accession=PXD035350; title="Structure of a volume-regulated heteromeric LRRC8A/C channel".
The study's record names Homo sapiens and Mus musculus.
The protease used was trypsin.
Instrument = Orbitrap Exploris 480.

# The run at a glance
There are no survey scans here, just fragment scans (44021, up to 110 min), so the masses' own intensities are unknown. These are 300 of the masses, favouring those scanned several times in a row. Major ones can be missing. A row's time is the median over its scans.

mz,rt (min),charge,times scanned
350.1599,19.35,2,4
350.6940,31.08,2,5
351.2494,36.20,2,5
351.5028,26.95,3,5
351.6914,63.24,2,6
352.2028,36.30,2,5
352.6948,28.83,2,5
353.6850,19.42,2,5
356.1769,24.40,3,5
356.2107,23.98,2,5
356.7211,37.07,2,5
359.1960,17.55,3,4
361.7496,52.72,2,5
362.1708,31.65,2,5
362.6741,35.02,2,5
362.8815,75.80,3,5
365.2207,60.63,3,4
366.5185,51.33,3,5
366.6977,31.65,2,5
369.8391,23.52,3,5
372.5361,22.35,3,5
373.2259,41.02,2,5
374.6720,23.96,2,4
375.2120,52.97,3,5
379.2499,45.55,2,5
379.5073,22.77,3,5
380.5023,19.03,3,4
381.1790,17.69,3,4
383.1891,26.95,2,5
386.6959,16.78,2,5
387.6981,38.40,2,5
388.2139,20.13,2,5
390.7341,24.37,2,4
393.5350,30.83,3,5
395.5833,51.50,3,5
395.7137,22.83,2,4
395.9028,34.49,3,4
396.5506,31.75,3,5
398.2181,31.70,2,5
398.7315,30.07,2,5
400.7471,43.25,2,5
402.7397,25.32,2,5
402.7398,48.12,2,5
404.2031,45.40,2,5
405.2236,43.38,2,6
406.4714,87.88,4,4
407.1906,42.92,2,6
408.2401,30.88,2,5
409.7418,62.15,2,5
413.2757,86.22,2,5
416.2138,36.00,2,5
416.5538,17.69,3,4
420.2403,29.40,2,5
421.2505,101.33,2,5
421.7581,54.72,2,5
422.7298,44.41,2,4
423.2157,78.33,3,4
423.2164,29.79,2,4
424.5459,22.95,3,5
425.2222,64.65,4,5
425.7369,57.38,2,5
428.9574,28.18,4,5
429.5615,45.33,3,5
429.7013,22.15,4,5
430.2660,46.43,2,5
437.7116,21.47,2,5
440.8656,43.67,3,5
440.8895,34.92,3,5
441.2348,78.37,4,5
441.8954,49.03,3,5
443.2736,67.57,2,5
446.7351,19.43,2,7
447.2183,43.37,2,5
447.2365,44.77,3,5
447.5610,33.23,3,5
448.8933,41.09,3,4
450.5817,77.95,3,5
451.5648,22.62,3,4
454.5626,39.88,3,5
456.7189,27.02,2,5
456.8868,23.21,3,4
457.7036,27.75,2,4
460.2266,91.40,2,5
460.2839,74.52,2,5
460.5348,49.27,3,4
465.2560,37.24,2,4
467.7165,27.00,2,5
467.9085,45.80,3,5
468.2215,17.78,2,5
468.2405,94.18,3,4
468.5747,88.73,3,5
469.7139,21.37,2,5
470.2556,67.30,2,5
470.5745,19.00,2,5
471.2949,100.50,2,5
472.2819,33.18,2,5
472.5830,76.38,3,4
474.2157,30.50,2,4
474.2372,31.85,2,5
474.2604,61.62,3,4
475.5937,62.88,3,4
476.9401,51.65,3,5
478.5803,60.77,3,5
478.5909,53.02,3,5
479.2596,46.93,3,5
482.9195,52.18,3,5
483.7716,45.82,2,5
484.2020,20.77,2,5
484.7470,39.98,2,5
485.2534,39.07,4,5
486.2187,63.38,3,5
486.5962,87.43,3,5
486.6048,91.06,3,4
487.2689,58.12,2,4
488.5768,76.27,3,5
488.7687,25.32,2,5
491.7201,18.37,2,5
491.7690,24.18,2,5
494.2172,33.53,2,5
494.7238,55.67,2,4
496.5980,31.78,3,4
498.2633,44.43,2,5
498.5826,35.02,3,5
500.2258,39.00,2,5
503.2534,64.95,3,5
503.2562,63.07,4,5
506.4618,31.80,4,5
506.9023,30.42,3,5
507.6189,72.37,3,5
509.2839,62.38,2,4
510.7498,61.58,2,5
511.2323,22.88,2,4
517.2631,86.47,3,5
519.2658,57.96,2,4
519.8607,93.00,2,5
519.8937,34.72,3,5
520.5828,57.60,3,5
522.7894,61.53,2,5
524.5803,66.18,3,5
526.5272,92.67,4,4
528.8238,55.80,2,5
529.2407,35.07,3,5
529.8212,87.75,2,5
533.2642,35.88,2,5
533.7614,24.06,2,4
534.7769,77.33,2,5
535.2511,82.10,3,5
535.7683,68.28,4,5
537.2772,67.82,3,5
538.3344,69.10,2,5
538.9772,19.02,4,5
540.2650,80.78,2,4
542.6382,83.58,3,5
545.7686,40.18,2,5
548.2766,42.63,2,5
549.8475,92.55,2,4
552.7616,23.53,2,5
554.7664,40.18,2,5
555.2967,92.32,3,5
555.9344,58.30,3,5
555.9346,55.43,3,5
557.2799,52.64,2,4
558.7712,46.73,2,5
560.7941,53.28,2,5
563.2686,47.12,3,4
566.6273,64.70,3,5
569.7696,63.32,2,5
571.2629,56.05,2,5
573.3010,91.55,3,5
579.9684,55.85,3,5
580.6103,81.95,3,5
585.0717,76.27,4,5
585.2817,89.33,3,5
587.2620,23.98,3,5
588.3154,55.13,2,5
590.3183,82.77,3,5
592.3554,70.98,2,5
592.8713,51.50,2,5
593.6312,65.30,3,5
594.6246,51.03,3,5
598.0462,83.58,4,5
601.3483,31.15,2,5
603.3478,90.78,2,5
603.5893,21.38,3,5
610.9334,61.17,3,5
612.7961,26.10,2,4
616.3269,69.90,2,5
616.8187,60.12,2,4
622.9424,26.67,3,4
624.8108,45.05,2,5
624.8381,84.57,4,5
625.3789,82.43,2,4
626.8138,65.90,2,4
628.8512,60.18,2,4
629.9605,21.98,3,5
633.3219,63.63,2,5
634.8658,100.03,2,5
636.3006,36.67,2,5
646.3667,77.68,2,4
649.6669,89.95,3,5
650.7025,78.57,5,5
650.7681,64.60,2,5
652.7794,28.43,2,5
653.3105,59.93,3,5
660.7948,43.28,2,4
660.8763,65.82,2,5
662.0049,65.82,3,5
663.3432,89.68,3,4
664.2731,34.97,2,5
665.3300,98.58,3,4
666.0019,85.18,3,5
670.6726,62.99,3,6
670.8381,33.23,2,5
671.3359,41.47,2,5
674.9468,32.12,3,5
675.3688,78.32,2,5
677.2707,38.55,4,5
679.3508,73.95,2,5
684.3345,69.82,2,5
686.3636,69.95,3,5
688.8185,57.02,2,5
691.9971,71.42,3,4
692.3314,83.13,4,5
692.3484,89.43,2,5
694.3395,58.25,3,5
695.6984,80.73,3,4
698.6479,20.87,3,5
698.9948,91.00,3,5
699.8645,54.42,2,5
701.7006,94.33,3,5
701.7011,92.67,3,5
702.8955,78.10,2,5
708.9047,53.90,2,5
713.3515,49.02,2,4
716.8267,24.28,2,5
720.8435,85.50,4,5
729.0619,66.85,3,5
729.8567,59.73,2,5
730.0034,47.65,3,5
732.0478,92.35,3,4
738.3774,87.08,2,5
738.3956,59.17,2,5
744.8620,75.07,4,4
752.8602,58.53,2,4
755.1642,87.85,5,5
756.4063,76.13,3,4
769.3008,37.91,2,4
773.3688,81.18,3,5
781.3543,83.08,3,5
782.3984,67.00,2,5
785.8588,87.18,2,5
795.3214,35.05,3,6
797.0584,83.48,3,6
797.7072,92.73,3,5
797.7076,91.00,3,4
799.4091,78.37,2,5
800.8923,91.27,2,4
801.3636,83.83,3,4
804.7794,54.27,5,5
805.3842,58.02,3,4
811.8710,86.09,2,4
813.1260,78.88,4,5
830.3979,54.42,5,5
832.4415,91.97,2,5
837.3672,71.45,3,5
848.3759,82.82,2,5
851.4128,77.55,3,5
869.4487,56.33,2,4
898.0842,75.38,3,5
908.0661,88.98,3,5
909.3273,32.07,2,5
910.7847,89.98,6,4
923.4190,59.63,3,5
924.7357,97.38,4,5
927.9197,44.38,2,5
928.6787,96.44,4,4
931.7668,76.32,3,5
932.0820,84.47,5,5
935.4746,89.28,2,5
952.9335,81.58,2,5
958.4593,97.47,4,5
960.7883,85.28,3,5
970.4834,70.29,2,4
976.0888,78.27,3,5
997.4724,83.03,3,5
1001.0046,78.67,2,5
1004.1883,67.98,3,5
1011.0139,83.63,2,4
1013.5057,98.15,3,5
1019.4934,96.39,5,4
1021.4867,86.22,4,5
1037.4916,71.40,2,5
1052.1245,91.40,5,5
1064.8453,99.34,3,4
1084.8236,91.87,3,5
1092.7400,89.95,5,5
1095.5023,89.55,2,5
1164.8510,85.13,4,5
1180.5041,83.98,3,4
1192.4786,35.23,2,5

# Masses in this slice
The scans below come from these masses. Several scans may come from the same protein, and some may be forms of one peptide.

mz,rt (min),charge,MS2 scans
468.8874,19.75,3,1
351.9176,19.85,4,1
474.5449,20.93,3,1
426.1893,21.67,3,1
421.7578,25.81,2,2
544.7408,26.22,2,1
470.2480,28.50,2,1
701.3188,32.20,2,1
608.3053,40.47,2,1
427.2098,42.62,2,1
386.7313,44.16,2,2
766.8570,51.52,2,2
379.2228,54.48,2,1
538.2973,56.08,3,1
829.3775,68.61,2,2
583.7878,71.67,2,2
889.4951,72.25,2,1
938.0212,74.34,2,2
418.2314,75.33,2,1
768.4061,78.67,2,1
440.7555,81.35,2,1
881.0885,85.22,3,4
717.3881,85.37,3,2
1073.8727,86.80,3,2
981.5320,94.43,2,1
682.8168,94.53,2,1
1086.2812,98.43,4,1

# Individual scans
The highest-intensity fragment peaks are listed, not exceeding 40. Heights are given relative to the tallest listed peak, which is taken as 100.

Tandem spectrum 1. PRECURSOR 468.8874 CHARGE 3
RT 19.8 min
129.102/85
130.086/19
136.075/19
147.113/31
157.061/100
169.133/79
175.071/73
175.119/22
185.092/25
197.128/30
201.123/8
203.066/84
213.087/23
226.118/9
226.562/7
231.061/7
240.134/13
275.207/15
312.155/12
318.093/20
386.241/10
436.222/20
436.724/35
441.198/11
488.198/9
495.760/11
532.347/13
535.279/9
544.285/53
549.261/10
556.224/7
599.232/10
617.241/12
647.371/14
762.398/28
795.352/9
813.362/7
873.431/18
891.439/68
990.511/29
Sequence: SDDPVEDDKEKK
Reliability: near certain, 99%
Protein: RNA-binding region-containing protein 3 (RNPC3, Q96LT9)
Peak assignments: [(147.113, "y1+"), (275.207, "y2+"), (532.347, "y4+"), (647.371, "y5+"), (762.398, "y6+"), (891.439, "y7+"), (990.511, "y8+"), (495.760, "y8++"), (544.285, "y9++"), (203.066, "b2+"), (318.093, "b3+"), (129.102, "y1-H2O+"), (130.086, "y1-NH3+"), (386.241, "y3-H2O+"), (873.431, "y7-H2O+"), (535.279, "y9-H2O++"), (175.071, "a2+"), (169.133, "internal PV-CO"), (185.092, "internal DP-CO"), (197.128, "internal PV"), (213.087, "internal DP"), (231.061, "internal DD"), (312.155, "internal DPV"), (441.198, "internal DPVE"), (488.198, "internal EDDK"), (556.224, "internal PVEDD")]

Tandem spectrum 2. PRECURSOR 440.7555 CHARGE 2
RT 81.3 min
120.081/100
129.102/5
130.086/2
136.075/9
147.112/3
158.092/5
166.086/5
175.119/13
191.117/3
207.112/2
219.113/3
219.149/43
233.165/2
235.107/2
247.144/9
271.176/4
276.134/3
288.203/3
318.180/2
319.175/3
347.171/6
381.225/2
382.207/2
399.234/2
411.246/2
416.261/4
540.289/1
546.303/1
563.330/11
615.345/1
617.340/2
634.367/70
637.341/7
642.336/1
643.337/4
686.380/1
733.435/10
Sequence: FVAFQLR
Reliability: near certain, 99%
Protein: Propionyl-CoA carboxylase alpha chain, mitochondrial (PCCA, P05165)
Peak assignments: [(175.119, "y1+"), (288.203, "y2+"), (416.261, "y3+"), (563.330, "y4+"), (634.367, "y5+"), (733.435, "y6+"), (247.144, "b2+"), (318.180, "b3+"), (158.092, "y1-NH3+"), (271.176, "y2-NH3+"), (399.234, "y3-NH3+"), (546.303, "y4-NH3+"), (617.340, "y5-NH3+"), (219.149, "a2+"), (191.117, "internal AF-CO"), (219.113, "internal AF"), (276.134, "internal FQ"), (347.171, "internal AFQ"), (120.081, "immonium F")]

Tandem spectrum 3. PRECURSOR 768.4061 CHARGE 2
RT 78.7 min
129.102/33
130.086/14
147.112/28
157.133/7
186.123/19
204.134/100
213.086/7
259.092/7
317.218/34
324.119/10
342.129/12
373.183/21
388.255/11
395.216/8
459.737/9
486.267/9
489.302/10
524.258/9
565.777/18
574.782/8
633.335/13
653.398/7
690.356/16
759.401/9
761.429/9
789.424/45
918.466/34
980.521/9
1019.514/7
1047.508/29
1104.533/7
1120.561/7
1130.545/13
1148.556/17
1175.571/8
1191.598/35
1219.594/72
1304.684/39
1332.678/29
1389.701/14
Sequence: RTDIFGVEETAIGK
Reliability: near certain, 99%
Protein: Splicing factor 3A subunit 1 (SF3A1, Q15459)
Peak assignments: [(147.112, "y1+"), (204.134, "y2+"), (317.218, "y3+"), (388.255, "y4+"), (489.302, "y5+"), (373.183, "b3+"), (486.267, "b4+"), (633.335, "b5+"), (690.356, "b6+"), (789.424, "b7+"), (395.216, "b7++"), (918.466, "b8+"), (459.737, "b8++"), (1047.508, "b9+"), (524.258, "b9++"), (1148.556, "b10+"), (574.782, "b10++"), (1219.594, "b11+"), (1332.678, "b12+"), (1389.701, "b13+"), (129.102, "y1-H2O+"), (130.086, "y1-NH3+"), (186.123, "y2-H2O+"), (1130.545, "b10-H2O+"), (565.777, "b10-H2O++"), (761.429, "a7+"), (1019.514, "a9+"), (1120.561, "a10+"), (1191.598, "a11+"), (1304.684, "a12+"), (759.401, "parent-H2O++"), (259.092, "internal EE")]

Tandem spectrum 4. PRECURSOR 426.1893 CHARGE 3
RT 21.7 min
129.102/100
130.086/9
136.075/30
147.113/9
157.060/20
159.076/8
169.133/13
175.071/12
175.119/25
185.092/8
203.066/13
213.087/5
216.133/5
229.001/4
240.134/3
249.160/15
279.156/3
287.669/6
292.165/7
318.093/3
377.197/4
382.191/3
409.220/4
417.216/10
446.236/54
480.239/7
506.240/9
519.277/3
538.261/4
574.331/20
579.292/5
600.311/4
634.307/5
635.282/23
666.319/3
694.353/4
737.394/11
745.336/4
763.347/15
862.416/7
Compared with scan 1, this peptide measures about 128.09 Da lighter. The peaks in common include scan 1's b2+, b3+ and y1+. Shifted by that mass, divided by the ion's charge: that scan's y5+ to 519.277 (y4+ here), y6+ to 634.307 (y5+ here), y7+ to 763.347 (y6+ here), y8+ to 862.416 (y7+ here), y9++ to 480.239 (y8++ here).
Sequence: SDDPVEDDKEK
Reliability: near certain, 99%
Protein: RNA-binding region-containing protein 3 (RNPC3, Q96LT9)
Peak assignments: [(147.113, "y1+"), (519.277, "y4+"), (634.307, "y5+"), (763.347, "y6+"), (862.416, "y7+"), (480.239, "y8++"), (203.066, "b2+"), (318.093, "b3+"), (129.102, "y1-H2O+"), (130.086, "y1-NH3+"), (745.336, "y6-H2O+"), (175.071, "a2+")]

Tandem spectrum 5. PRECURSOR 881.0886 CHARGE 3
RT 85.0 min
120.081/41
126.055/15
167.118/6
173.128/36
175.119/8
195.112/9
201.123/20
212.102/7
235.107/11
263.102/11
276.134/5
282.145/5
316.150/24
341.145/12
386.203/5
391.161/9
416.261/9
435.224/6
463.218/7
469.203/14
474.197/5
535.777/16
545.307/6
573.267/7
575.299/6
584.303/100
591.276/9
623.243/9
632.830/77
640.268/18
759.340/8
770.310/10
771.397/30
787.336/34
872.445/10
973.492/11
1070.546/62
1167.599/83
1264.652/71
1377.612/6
Sequence: TVDFQPNEQGNFPPPTTPEELGAR
Reliability: near certain, 99%
Protein: Splicing factor 3A subunit 1 (SF3A1, Q15459)
Peak assignments: [(175.119, "y1+"), (416.261, "y4+"), (545.307, "y5+"), (771.397, "y7+"), (386.203, "y7++"), (872.445, "y8+"), (973.492, "y9+"), (1070.546, "y10+"), (535.777, "y10++"), (1167.599, "y11+"), (584.303, "y11++"), (1264.652, "y12+"), (632.830, "y12++"), (201.123, "b2+"), (316.150, "b3+"), (463.218, "b4+"), (591.276, "b5+"), (1377.612, "b12+"), (575.299, "y11-H2O++"), (573.267, "b5-H2O+"), (173.128, "a2+"), (435.224, "a4+"), (167.118, "internal PP-CO"), (195.112, "internal PP"), (212.102, "internal PN"), (235.107, "internal DF-CO"), (263.102, "internal DF"), (276.134, "internal FQ"), (341.145, "internal PNE"), (391.161, "internal DFQ"), (469.203, "internal QPNE"), (640.268, "internal PNEQGN"), (120.081, "immonium F")]

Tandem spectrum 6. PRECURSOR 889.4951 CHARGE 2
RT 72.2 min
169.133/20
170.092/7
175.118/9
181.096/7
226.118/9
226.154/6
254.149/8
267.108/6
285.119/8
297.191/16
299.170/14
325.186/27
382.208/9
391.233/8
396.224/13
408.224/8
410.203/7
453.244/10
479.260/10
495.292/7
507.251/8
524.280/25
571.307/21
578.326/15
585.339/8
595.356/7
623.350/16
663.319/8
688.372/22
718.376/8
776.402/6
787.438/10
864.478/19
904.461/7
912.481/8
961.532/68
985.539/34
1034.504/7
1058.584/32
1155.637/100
Sequence: AGPVQAVPPPPPVPTEPK
Reliability: near certain, 99%
Protein: Splicing factor 3A subunit 1 (SF3A1, Q15459)
Peak assignments: [(571.307, "y5+"), (864.478, "y8+"), (961.532, "y9+"), (1058.584, "y10+"), (1155.637, "y11+"), (578.326, "y11++"), (226.118, "b3+"), (325.186, "b4+"), (453.244, "b5+"), (524.280, "b6+"), (623.350, "b7+"), (226.154, "y2-H2O+"), (507.251, "b6-NH3+"), (297.191, "a4+"), (595.356, "a7+"), (254.149, "internal GPV"), (299.170, "internal VQA"), (382.208, "internal GPVQ"), (391.233, "internal VPPP"), (396.224, "internal PVQA"), (495.292, "internal PVQAV"), (585.339, "internal PPPPPV")]

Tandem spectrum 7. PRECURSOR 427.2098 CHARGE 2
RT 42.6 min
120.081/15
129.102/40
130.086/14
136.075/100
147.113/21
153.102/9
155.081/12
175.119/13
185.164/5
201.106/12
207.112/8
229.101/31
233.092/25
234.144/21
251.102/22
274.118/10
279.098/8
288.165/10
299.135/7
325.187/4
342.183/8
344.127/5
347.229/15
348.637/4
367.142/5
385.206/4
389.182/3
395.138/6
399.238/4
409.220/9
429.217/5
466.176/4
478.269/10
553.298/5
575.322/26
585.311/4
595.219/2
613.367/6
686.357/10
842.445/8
Sequence: YDPMISK
Reliability: near certain, 99%
Protein: Propionyl-CoA carboxylase alpha chain, mitochondrial (PCCA, P05165)
Peak assignments: [(147.113, "y1+"), (234.144, "y2+"), (347.229, "y3+"), (478.269, "y4+"), (575.322, "y5+"), (288.165, "y5++"), (279.098, "b2+"), (129.102, "y1-H2O+"), (130.086, "y1-NH3+"), (251.102, "a2+"), (201.106, "internal PM-CO"), (229.101, "internal PM"), (342.183, "internal PMI"), (344.127, "internal DPM"), (429.217, "internal PMIS"), (136.075, "immonium Y")]

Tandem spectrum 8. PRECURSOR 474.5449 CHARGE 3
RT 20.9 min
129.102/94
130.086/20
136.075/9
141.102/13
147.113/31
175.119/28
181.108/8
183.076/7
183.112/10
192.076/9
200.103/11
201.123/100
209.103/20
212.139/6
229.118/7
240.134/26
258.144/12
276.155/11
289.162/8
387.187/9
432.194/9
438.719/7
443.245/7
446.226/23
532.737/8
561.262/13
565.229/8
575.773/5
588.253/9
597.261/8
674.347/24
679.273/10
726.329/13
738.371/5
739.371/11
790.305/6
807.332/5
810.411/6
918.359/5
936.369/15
Sequence: DLEKEQNC(+57.02)EEK
Reliability: near certain, 99%
Protein: RNA-binding region-containing protein 3 (RNPC3, Q96LT9)
Peak assignments: [(147.113, "y1+"), (276.155, "y2+"), (565.229, "y4+"), (679.273, "y5+"), (807.332, "y6+"), (936.369, "y7+"), (532.737, "y8++"), (597.261, "y9++"), (229.118, "b2+"), (129.102, "y1-H2O+"), (130.086, "y1-NH3+"), (258.144, "y2-H2O+"), (387.187, "y3-H2O+"), (790.305, "y6-NH3+"), (918.359, "y7-H2O+"), (588.253, "y9-H2O++"), (726.329, "b6-NH3+"), (201.123, "a2+")]

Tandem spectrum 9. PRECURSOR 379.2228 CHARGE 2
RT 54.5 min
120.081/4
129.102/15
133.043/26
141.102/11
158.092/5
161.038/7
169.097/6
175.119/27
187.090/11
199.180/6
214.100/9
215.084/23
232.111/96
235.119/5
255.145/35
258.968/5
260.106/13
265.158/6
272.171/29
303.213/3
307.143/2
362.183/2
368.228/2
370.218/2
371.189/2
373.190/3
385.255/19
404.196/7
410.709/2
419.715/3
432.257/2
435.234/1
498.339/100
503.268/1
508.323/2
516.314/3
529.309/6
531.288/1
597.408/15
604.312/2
Sequence: no reliable match

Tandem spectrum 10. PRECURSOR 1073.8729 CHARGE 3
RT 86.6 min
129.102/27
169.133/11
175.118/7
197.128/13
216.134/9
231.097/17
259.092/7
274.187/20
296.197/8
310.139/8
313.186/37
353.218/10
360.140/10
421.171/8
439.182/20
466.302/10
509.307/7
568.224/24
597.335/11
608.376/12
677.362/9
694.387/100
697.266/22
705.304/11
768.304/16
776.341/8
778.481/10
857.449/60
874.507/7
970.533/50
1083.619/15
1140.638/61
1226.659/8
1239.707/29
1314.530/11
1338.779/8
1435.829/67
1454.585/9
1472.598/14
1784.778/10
Sequence: (-17.03)-QPTEEEASSKEDSAPSKPVVGIIYPPPEVR
Reliability: near certain, 99%
Protein: Splicing factor 3A subunit 1 (SF3A1, Q15459)
Peak assignments: [(175.118, "y1+"), (274.187, "y2+"), (597.335, "y5+"), (694.387, "y6+"), (857.449, "y7+"), (970.533, "y8+"), (1083.619, "y9+"), (1140.638, "y10+"), (1239.707, "y11+"), (1338.779, "y12+"), (1435.829, "y13+"), (874.507, "y16++"), (1226.659, "y23++"), (310.139, "b3+"), (439.182, "b4+"), (568.224, "b5+"), (697.266, "b6+"), (768.304, "b7+"), (1314.530, "b12+"), (1472.598, "b14+"), (1784.778, "b17+"), (677.362, "y6-NH3+"), (421.171, "b4-H2O+"), (1454.585, "b14-H2O+"), (169.133, "internal PV-CO"), (197.128, "internal PV"), (216.134, "internal SK"), (231.097, "internal TE"), (259.092, "internal EE"), (296.197, "internal PVV"), (313.186, "internal PSK"), (353.218, "internal PVVG"), (360.140, "internal TEE"), (466.302, "internal PVVGI"), (509.307, "internal PSKPV"), (608.376, "internal PSKPVV")]

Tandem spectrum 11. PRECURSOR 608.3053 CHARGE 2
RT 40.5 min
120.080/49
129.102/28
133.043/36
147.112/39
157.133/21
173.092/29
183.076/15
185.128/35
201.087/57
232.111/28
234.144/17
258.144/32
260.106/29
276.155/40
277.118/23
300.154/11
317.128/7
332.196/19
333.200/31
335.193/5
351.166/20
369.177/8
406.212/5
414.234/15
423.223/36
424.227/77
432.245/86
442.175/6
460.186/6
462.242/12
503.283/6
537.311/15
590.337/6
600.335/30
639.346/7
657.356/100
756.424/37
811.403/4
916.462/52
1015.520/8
Sequence: EAVC(+57.02)VGPAPTSK
Reliability: near certain, 99%
Protein: Propionyl-CoA carboxylase alpha chain, mitochondrial (PCCA, P05165)
Peak assignments: [(147.112, "y1+"), (234.144, "y2+"), (335.193, "y3+"), (432.245, "y4+"), (503.283, "y5+"), (600.335, "y6+"), (657.356, "y7+"), (756.424, "y8+"), (916.462, "y9+"), (1015.520, "y10+"), (201.087, "b2+"), (300.154, "b3+"), (460.186, "b4+"), (129.102, "y1-H2O+"), (414.234, "y4-H2O+"), (639.346, "y7-H2O+"), (183.076, "b2-H2O+"), (442.175, "b4-H2O+"), (173.092, "a2+"), (232.111, "internal VC(+57.02)-CO"), (260.106, "internal VC(+57.02)"), (317.128, "internal C(+57.02)VG"), (133.043, "immonium C(cam)")]

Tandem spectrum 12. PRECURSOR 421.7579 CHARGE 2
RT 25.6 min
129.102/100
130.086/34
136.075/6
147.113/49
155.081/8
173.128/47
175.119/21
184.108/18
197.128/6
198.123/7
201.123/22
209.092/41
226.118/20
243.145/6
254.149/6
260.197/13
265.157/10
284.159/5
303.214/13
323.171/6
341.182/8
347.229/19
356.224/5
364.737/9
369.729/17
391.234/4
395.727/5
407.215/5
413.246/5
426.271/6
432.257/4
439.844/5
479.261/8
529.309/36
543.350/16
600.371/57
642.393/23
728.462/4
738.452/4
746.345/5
Sequence: NKGPVSIK
Reliability: very likely, 95%
Protein: Splicing factor 3A subunit 1 (SF3A1, Q15459)
Peak assignments: [(147.113, "y1+"), (260.197, "y2+"), (347.229, "y3+"), (543.350, "y5+"), (600.371, "y6+"), (728.462, "y7+"), (364.737, "y7++"), (243.145, "b2+"), (129.102, "y1-H2O+"), (130.086, "y1-NH3+"), (356.224, "y7-NH3++"), (226.118, "b2-NH3+"), (479.261, "b5-NH3+"), (413.246, "parent-NH3++"), (254.149, "internal GPV"), (284.159, "internal PVS"), (341.182, "internal GPVS")]

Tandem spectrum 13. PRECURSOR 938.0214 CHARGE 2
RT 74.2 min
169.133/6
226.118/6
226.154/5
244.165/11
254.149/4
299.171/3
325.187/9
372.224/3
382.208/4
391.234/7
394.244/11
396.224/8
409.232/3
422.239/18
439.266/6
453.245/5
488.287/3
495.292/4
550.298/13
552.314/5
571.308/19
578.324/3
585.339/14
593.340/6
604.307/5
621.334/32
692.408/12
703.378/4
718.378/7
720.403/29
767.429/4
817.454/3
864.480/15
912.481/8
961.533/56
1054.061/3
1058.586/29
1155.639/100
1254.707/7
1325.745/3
Relative to scan 6, the neutral mass is about 97.05 Da heavier. Recurring here: that scan's y5+, y8+, y9+, y10+, y11+ and y11++. Shifted by that mass: scan 6's b4+ to 422.239 (b5+ here), b5+ to 550.298 (b6+ here), b6+ to 621.334 (b7+ here), b7+ to 720.403 (b8+ here).
Sequence: PAGPVQAVPPPPPVPTEPK
Reliability: near certain, 99%
Protein: Splicing factor 3A subunit 1 (SF3A1, Q15459)
Peak assignments: [(244.165, "y2+"), (571.308, "y5+"), (767.429, "y7+"), (864.480, "y8+"), (961.533, "y9+"), (1058.586, "y10+"), (1155.639, "y11+"), (578.324, "y11++"), (1254.707, "y12+"), (1325.745, "y13+"), (226.118, "b3+"), (422.239, "b5+"), (550.298, "b6+"), (621.334, "b7+"), (720.403, "b8+"), (817.454, "b9+"), (226.154, "y2-H2O+"), (604.307, "b7-NH3+"), (703.378, "b8-NH3+"), (394.244, "a5+"), (593.340, "a7+"), (692.408, "a8+"), (254.149, "internal GPV"), (299.171, "internal VQA"), (325.187, "internal PVQ"), (382.208, "internal GPVQ"), (391.234, "internal VPPP"), (396.224, "internal PVQA"), (488.287, "internal PPPPV"), (495.292, "internal PVQAV"), (585.339, "internal PPPPPV")]

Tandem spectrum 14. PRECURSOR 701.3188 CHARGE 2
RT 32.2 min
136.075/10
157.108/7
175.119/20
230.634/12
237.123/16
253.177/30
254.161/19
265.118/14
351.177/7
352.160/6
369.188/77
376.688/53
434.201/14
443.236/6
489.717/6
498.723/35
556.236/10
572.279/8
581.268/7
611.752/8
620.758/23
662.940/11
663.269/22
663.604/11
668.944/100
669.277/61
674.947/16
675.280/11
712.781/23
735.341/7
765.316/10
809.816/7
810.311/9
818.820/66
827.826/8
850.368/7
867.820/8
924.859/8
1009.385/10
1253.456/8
Sequence: not identified

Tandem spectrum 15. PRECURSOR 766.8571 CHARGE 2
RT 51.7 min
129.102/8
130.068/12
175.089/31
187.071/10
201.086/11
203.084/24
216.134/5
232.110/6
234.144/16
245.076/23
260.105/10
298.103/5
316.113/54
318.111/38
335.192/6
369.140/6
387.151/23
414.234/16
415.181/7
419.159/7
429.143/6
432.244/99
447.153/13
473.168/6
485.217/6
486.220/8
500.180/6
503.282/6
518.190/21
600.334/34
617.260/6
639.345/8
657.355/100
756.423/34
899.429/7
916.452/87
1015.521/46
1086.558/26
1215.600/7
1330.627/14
Compared with scan 11, this peptide measures about 317.10 Da heavier. Recurring here: scan 11's y3+, y4+, y5+, y6+, y7+, y8+, y9+ and y10+. Moved by the same mass: that scan's b2+ to 518.190 (b5+ here), b3+ to 617.260 (b6+ here).
Sequence: MADEAVC(+57.02)VGPAPTSK
Reliability: near certain, 99%
Protein: Propionyl-CoA carboxylase alpha chain, mitochondrial (PCCA, P05165)
Peak assignments: [(234.144, "y2+"), (335.192, "y3+"), (432.244, "y4+"), (503.282, "y5+"), (600.334, "y6+"), (657.355, "y7+"), (756.423, "y8+"), (916.452, "y9+"), (1015.521, "y10+"), (1086.558, "y11+"), (1215.600, "y12+"), (1330.627, "y13+"), (203.084, "b2+"), (318.111, "b3+"), (447.153, "b4+"), (518.190, "b5+"), (617.260, "b6+"), (129.102, "y1-H2O+"), (216.134, "y2-H2O+"), (414.234, "y4-H2O+"), (639.345, "y7-H2O+"), (899.429, "y9-NH3+"), (429.143, "b4-H2O+"), (500.180, "b5-H2O+"), (175.089, "a2+"), (419.159, "a4+"), (187.071, "internal AD"), (201.086, "internal EA"), (232.110, "internal VC(+57.02)-CO"), (245.076, "internal DE"), (260.105, "internal VC(+57.02)"), (298.103, "internal ADE-H2O"), (316.113, "internal ADE"), (387.151, "internal ADEA"), (415.181, "internal DEAV")]

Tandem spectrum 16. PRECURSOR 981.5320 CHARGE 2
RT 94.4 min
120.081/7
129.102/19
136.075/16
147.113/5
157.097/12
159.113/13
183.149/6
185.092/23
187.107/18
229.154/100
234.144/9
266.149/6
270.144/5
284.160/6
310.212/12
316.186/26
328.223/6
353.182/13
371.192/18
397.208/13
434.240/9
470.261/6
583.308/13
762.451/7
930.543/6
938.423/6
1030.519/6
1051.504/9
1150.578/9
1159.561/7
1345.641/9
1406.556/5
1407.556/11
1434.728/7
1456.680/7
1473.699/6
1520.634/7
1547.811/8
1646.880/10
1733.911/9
Sequence: ASKPLPPAPAPDEYLVSPI
Reliability: very likely, 90%
Protein: Splicing factor 3A subunit 1 (SF3A1, Q15459)
Peak assignments: [(229.154, "y2+"), (316.186, "y3+"), (762.451, "b8+"), (930.543, "b10+"), (1434.728, "b14+"), (1547.811, "b15+"), (1646.880, "b16+"), (1733.911, "b17+"), (270.144, "b3-NH3+"), (266.149, "internal PPA"), (284.160, "internal VSP"), (434.240, "internal PPAPA"), (136.075, "immonium Y")]

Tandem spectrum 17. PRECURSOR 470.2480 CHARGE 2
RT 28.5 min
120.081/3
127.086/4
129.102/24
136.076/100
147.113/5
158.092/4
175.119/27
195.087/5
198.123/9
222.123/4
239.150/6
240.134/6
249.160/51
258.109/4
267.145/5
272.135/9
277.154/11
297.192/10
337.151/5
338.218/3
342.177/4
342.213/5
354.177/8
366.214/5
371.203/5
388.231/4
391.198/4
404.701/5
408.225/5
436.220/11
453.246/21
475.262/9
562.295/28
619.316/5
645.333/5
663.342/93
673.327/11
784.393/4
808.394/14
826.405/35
Sequence: IYTSSVNR
Reliability: near certain, 99%
Protein: Coatomer subunit beta' (COPB2, P35606)
Peak assignments: [(175.119, "y1+"), (388.231, "y3+"), (475.262, "y4+"), (562.295, "y5+"), (663.342, "y6+"), (826.405, "y7+"), (277.154, "b2+"), (158.092, "y1-NH3+"), (272.135, "y2-NH3+"), (371.203, "y3-NH3+"), (645.333, "y6-H2O+"), (808.394, "y7-H2O+"), (404.701, "y7-H2O++"), (249.160, "a2+"), (136.076, "immonium Y")]

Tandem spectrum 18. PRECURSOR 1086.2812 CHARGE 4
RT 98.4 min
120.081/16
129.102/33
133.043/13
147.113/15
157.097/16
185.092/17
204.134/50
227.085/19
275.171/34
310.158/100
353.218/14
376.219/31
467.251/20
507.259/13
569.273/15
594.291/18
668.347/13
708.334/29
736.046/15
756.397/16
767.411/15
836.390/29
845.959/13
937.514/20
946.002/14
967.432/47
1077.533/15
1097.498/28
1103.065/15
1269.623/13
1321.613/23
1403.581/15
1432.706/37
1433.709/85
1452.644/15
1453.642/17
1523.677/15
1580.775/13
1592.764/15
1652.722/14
Sequence: SPMPGVVVAVSVKPGDAVAEGQEIC(+57.02)VIEAMK(+226.08)MQNSMTAGK
Reliability: very likely, 90%
Protein: Propionyl-CoA carboxylase alpha chain, mitochondrial (PCCA, P05165)
Peak assignments: [(147.113, "y1+"), (204.134, "y2+"), (275.171, "y3+"), (376.219, "y4+"), (507.259, "y5+"), (594.291, "y6+"), (708.334, "y7+"), (836.390, "y8+"), (967.432, "y9+"), (1321.613, "y10+"), (1452.644, "y11+"), (1523.677, "y12+"), (1652.722, "y13+"), (185.092, "b2+"), (569.273, "b6+"), (668.347, "b7+"), (767.411, "b8+"), (937.514, "b10+"), (845.959, "b18++"), (946.002, "b20++"), (1103.065, "b23++"), (129.102, "y1-H2O+"), (157.097, "a2+"), (353.218, "internal PGVV"), (133.043, "immonium C(cam)"), (1453.642, "y11+ isotope")]

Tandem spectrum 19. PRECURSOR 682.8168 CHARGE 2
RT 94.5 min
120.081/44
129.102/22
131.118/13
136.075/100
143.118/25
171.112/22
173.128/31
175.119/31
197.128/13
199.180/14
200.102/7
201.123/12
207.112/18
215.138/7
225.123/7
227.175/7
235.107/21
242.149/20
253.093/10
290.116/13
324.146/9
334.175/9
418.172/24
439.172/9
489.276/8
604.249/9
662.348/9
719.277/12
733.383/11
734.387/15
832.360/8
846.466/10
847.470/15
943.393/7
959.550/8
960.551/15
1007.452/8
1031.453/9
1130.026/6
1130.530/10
Sequence: VAYAQIDWHDF
Reliability: near certain, 99%
Protein: Splicing factor 3A subunit 1 (SF3A1, Q15459)
Peak assignments: [(418.172, "y3+"), (604.249, "y4+"), (719.277, "y5+"), (832.360, "y6+"), (1031.453, "y8+"), (171.112, "b2+"), (334.175, "b3+"), (943.393, "y7-NH3+"), (143.118, "a2+"), (200.102, "internal AQ"), (207.112, "internal AY-CO"), (235.107, "internal AY"), (242.149, "internal QI"), (253.093, "internal HD"), (324.146, "internal WH"), (439.172, "internal DWH"), (120.081, "immonium F"), (136.075, "immonium Y")]

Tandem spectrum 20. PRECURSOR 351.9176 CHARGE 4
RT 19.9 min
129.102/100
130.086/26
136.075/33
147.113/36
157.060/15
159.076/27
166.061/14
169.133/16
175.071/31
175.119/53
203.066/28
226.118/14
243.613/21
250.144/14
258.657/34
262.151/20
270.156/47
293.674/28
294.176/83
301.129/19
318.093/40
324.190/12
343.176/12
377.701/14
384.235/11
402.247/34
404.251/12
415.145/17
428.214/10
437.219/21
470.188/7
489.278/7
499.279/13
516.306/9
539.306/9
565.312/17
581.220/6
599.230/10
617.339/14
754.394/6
The same neutral mass as scan 1, at another charge and at about the same time. Shared peaks include that scan's b2+, b3+ and y1+.
Sequence: SDDPVEDDKEKK
Reliability: near certain, 99%
Protein: RNA-binding region-containing protein 3 (RNPC3, Q96LT9)
Peak assignments: [(147.113, "y1+"), (404.251, "y3+"), (324.190, "y5++"), (203.066, "b2+"), (318.093, "b3+"), (415.145, "b4+"), (129.102, "y1-H2O+"), (130.086, "y1-NH3+"), (437.219, "y7-H2O++"), (175.071, "a2+")]

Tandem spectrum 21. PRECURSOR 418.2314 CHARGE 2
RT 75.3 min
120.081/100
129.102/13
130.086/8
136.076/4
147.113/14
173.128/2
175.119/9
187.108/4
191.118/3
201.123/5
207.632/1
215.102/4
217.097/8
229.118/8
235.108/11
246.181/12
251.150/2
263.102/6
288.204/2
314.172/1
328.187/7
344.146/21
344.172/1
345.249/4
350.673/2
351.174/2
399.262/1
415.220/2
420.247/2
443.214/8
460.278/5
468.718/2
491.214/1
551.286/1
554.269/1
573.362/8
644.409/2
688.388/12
Sequence: FDLDVVK
Reliability: near certain, 99%
Protein: Splicing factor 3A subunit 1 (SF3A1, Q15459)
Peak assignments: [(147.113, "y1+"), (246.181, "y2+"), (345.249, "y3+"), (460.278, "y4+"), (573.362, "y5+"), (688.388, "y6+"), (263.102, "b2+"), (491.214, "b4+"), (129.102, "y1-H2O+"), (130.086, "y1-NH3+"), (235.108, "a2+"), (187.108, "internal DV-CO"), (201.123, "internal DL-CO"), (215.102, "internal DV"), (229.118, "internal DL"), (314.172, "internal DVV"), (328.187, "internal LDV"), (344.146, "internal DLD"), (443.214, "internal DLDV"), (120.081, "immonium F")]

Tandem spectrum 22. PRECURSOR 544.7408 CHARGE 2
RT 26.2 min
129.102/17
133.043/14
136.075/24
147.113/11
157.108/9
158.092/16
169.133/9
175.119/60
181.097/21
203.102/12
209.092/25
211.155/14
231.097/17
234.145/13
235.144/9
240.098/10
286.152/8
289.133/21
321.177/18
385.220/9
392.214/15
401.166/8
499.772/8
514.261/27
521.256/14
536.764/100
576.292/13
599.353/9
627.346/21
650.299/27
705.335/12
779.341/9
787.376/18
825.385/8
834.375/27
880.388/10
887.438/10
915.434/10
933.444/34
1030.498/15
Sequence: (-17.03)-QPTEEEASSK
Reliability: near certain, 99%
Protein: Splicing factor 3A subunit 1 (SF3A1, Q15459)
Peak assignments: [(147.113, "y1+"), (234.145, "y2+"), (321.177, "y3+"), (392.214, "y4+"), (521.256, "y5+"), (650.299, "y6+"), (779.341, "y7+"), (880.388, "y8+"), (209.092, "b2+"), (129.102, "y1-H2O+"), (181.097, "a2+")]
Looks chimeric with: RVEELC(+57.02)QR, 2+, precursor 545.28. Ions: y1+ 175.119, b3+ 385.220, b4+ 514.261, y4+ 576.292, b5+ 627.346, y5+ 705.335, b6+ 787.376, y6+ 834.375, b7+ 915.434, y7+ 933.444

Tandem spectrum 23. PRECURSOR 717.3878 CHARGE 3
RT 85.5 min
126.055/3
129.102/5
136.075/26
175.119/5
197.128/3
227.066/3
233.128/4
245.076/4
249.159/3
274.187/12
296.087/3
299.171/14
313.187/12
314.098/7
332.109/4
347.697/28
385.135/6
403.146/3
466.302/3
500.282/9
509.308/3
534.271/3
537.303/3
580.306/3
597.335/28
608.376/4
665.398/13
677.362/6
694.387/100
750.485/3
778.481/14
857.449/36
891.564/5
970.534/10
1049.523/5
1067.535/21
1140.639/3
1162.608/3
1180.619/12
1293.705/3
Compared with scan 10, this peptide measures about 1069.46 Da lighter. The peaks in common include scan 10's y1+, y2+, y5+, y6+, y7+, y8+ and y10+. Shifted by that mass: that scan's b12+ to 245.076 (b2+ here), b14+ to 403.146 (b4+ here).
Sequence: EDSAPSKPVVGIIYPPPEVR
Reliability: near certain, 99%
Protein: Splicing factor 3A subunit 1 (SF3A1, Q15459)
Peak assignments: [(175.119, "y1+"), (274.187, "y2+"), (500.282, "y4+"), (597.335, "y5+"), (299.171, "y5++"), (694.387, "y6+"), (347.697, "y6++"), (857.449, "y7+"), (970.534, "y8+"), (1140.639, "y10+"), (245.076, "b2+"), (332.109, "b3+"), (403.146, "b4+"), (1067.535, "b11+"), (534.271, "b11++"), (1180.619, "b12+"), (1293.705, "b13+"), (580.306, "y5-NH3+"), (677.362, "y6-NH3+"), (227.066, "b2-H2O+"), (314.098, "b3-H2O+"), (385.135, "b4-H2O+"), (1049.523, "b11-H2O+"), (1162.608, "b12-H2O+"), (197.128, "internal PV"), (313.187, "internal PSK"), (466.302, "internal PVVGI"), (509.308, "internal PSKPV"), (608.376, "internal PSKPVV"), (136.075, "immonium Y")]

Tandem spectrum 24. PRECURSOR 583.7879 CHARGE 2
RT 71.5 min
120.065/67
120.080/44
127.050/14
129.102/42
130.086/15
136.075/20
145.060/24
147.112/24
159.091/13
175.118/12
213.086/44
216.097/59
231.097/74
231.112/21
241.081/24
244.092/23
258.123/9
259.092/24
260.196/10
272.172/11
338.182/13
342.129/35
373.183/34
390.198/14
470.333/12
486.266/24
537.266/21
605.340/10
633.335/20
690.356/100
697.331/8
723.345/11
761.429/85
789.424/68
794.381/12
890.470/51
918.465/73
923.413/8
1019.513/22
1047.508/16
Against scan 3, this peptide measures about 369.24 Da lighter. Shared peaks include scan 3's b3+, b4+, b5+, b6+, b7+, b8+ and b9+. Shifted by that mass: that scan's y5+ to 120.065 (y1+ here).
Sequence: RTDIFGVEET
Reliability: near certain, 99%
Protein: Splicing factor 3A subunit 1 (SF3A1, Q15459)
Peak assignments: [(120.065, "y1+"), (373.183, "b3+"), (486.266, "b4+"), (633.335, "b5+"), (690.356, "b6+"), (789.424, "b7+"), (918.465, "b8+"), (1047.508, "b9+"), (231.097, "y2-H2O+"), (605.340, "a5+"), (761.429, "a7+"), (890.470, "a8+"), (1019.513, "a9+"), (241.081, "internal EE-H2O"), (259.092, "internal EE"), (120.080, "immonium F")]

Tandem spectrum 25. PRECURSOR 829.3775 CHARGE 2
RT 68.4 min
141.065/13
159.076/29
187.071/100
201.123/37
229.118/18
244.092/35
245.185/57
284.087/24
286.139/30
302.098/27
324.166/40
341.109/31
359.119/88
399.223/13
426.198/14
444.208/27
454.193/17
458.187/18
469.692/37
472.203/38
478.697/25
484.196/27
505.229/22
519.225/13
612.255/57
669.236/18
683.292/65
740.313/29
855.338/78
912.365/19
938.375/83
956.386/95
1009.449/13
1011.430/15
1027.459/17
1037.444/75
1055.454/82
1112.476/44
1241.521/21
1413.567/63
Sequence: SVHC(+57.02)QAGDTVGEGDLL
Reliability: near certain, 99%
Protein: Propionyl-CoA carboxylase alpha chain, mitochondrial (PCCA, P05165)
Peak assignments: [(245.185, "y2+"), (324.166, "b3+"), (484.196, "b4+"), (612.255, "b5+"), (683.292, "b6+"), (740.313, "b7+"), (855.338, "b8+"), (956.386, "b9+"), (478.697, "b9++"), (1055.454, "b10+"), (1112.476, "b11+"), (1241.521, "b12+"), (1413.567, "b14+"), (399.223, "y4-H2O+"), (938.375, "b9-H2O+"), (469.692, "b9-H2O++"), (1037.444, "b10-H2O+"), (519.225, "b10-H2O++"), (1027.459, "a10+"), (159.076, "internal GE-CO"), (187.071, "internal GE"), (201.123, "internal TV"), (229.118, "internal DL"), (244.092, "internal AGD"), (284.087, "internal EGD-H2O"), (286.139, "internal VGE"), (302.098, "internal EGD"), (359.119, "internal GEGD")]

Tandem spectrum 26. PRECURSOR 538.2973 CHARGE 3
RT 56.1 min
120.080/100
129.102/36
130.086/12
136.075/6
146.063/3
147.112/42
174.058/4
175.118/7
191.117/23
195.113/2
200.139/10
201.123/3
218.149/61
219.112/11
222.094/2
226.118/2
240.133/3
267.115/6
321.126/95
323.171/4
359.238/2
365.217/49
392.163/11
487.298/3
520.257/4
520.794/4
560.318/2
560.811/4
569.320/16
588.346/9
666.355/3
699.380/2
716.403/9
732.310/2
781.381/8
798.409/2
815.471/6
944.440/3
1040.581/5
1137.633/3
Sequence: AFEKPPQVQTQALR
Reliability: near certain, 99%
Protein: Isoform 3 of Myomegalin (PDE4DIP, Q5VU43-3) (or a close relative)
Peak assignments: [(175.118, "y1+"), (359.238, "y3+"), (487.298, "y4+"), (588.346, "y5+"), (716.403, "y6+"), (815.471, "y7+"), (1040.581, "y9+"), (520.794, "y9++"), (1137.633, "y10+"), (569.320, "y10++"), (219.112, "b2+"), (798.409, "b7+"), (699.380, "y6-NH3+"), (560.318, "y10-H2O++"), (560.811, "y10-NH3++"), (781.381, "b7-NH3+"), (191.117, "a2+"), (323.171, "internal PPQ"), (120.080, "immonium F")]

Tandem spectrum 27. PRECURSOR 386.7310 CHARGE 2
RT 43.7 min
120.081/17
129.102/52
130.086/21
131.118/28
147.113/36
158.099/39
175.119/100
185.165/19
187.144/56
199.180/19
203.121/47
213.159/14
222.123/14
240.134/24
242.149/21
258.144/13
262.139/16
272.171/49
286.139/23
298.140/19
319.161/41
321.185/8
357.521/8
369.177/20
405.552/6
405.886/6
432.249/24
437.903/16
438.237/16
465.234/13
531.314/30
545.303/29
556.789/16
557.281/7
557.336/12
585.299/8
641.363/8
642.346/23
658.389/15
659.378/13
Sequence: IQVLGDK
Reliability: near certain, 99%
Protein: Propionyl-CoA carboxylase alpha chain, mitochondrial (PCCA, P05165) (or a close relative)
Peak assignments: [(147.113, "y1+"), (262.139, "y2+"), (319.161, "y3+"), (432.249, "y4+"), (531.314, "y5+"), (659.378, "y6+"), (242.149, "b2+"), (129.102, "y1-H2O+"), (130.086, "y1-NH3+"), (641.363, "y6-H2O+"), (642.346, "y6-NH3+"), (321.185, "y6-H2O++"), (286.139, "internal LGD")]

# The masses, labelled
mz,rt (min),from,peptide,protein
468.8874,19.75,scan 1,SDDPVEDDKEKK,RNPC3
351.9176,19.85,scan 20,SDDPVEDDKEKK,RNPC3
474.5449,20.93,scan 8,DLEKEQNC(+57.02)EEK,RNPC3
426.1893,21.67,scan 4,SDDPVEDDKEK,RNPC3
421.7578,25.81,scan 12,NKGPVSIK,SF3A1
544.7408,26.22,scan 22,(-17.03)-QPTEEEASSK,SF3A1
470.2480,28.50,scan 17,IYTSSVNR,COPB2
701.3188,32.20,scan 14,unknown,-
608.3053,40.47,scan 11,EAVC(+57.02)VGPAPTSK,PCCA
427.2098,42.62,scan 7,YDPMISK,PCCA
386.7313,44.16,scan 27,IQVLGDK,PCCA (or a close relative)
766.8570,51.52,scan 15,MADEAVC(+57.02)VGPAPTSK,PCCA
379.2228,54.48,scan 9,unknown,-
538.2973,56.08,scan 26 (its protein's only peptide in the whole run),AFEKPPQVQTQALR,PDE4DIP (or a close relative) (rests on one peptide)
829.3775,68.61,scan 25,SVHC(+57.02)QAGDTVGEGDLL,PCCA
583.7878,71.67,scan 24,RTDIFGVEET,SF3A1
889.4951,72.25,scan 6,AGPVQAVPPPPPVPTEPK,SF3A1
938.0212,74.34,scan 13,PAGPVQAVPPPPPVPTEPK,SF3A1
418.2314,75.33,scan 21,FDLDVVK,SF3A1
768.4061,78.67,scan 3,RTDIFGVEETAIGK,SF3A1
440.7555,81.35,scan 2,FVAFQLR,PCCA
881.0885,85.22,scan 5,TVDFQPNEQGNFPPPTTPEELGAR,SF3A1
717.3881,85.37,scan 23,EDSAPSKPVVGIIYPPPEVR,SF3A1
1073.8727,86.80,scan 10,(-17.03)-QPTEEEASSKEDSAPSKPVVGIIYPPPEVR,SF3A1
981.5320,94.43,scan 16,ASKPLPPAPAPDEYLVSPI,SF3A1
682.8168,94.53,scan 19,VAYAQIDWHDF,SF3A1
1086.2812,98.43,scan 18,SPMPGVVVAVSVKPGDAVAEGQEIC(+57.02)VIEAMK(+226.08)MQNSMTAGK,PCCA

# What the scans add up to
- Scans 1, 4, 8 and 20: 3 peptides of RNA-binding region-containing protein 3 (RNPC3, Q96LT9). These scans cover residues 121-132 and 336-346 of its 517 residues.
- Scans 2, 7, 11, 15, 18, 25 and 27: 7 peptides of Propionyl-CoA carboxylase alpha chain, mitochondrial (PCCA, P05165). These scans cover residues 105-119, 272-278, 445-451, 533-539, 664-703 and 709-724 of its 728 residues. 1 of the peptides could also come from a close relative.
- Scans 3, 5, 6, 10, 12, 13, 16, 19, 21, 22, 23 and 24: 12 peptides of Splicing factor 3A subunit 1 (SF3A1, Q15459). These scans cover residues 2-50, 162-168, 269-279, 284-307, 397-415, 473-486 and 701-708 of its 793 residues.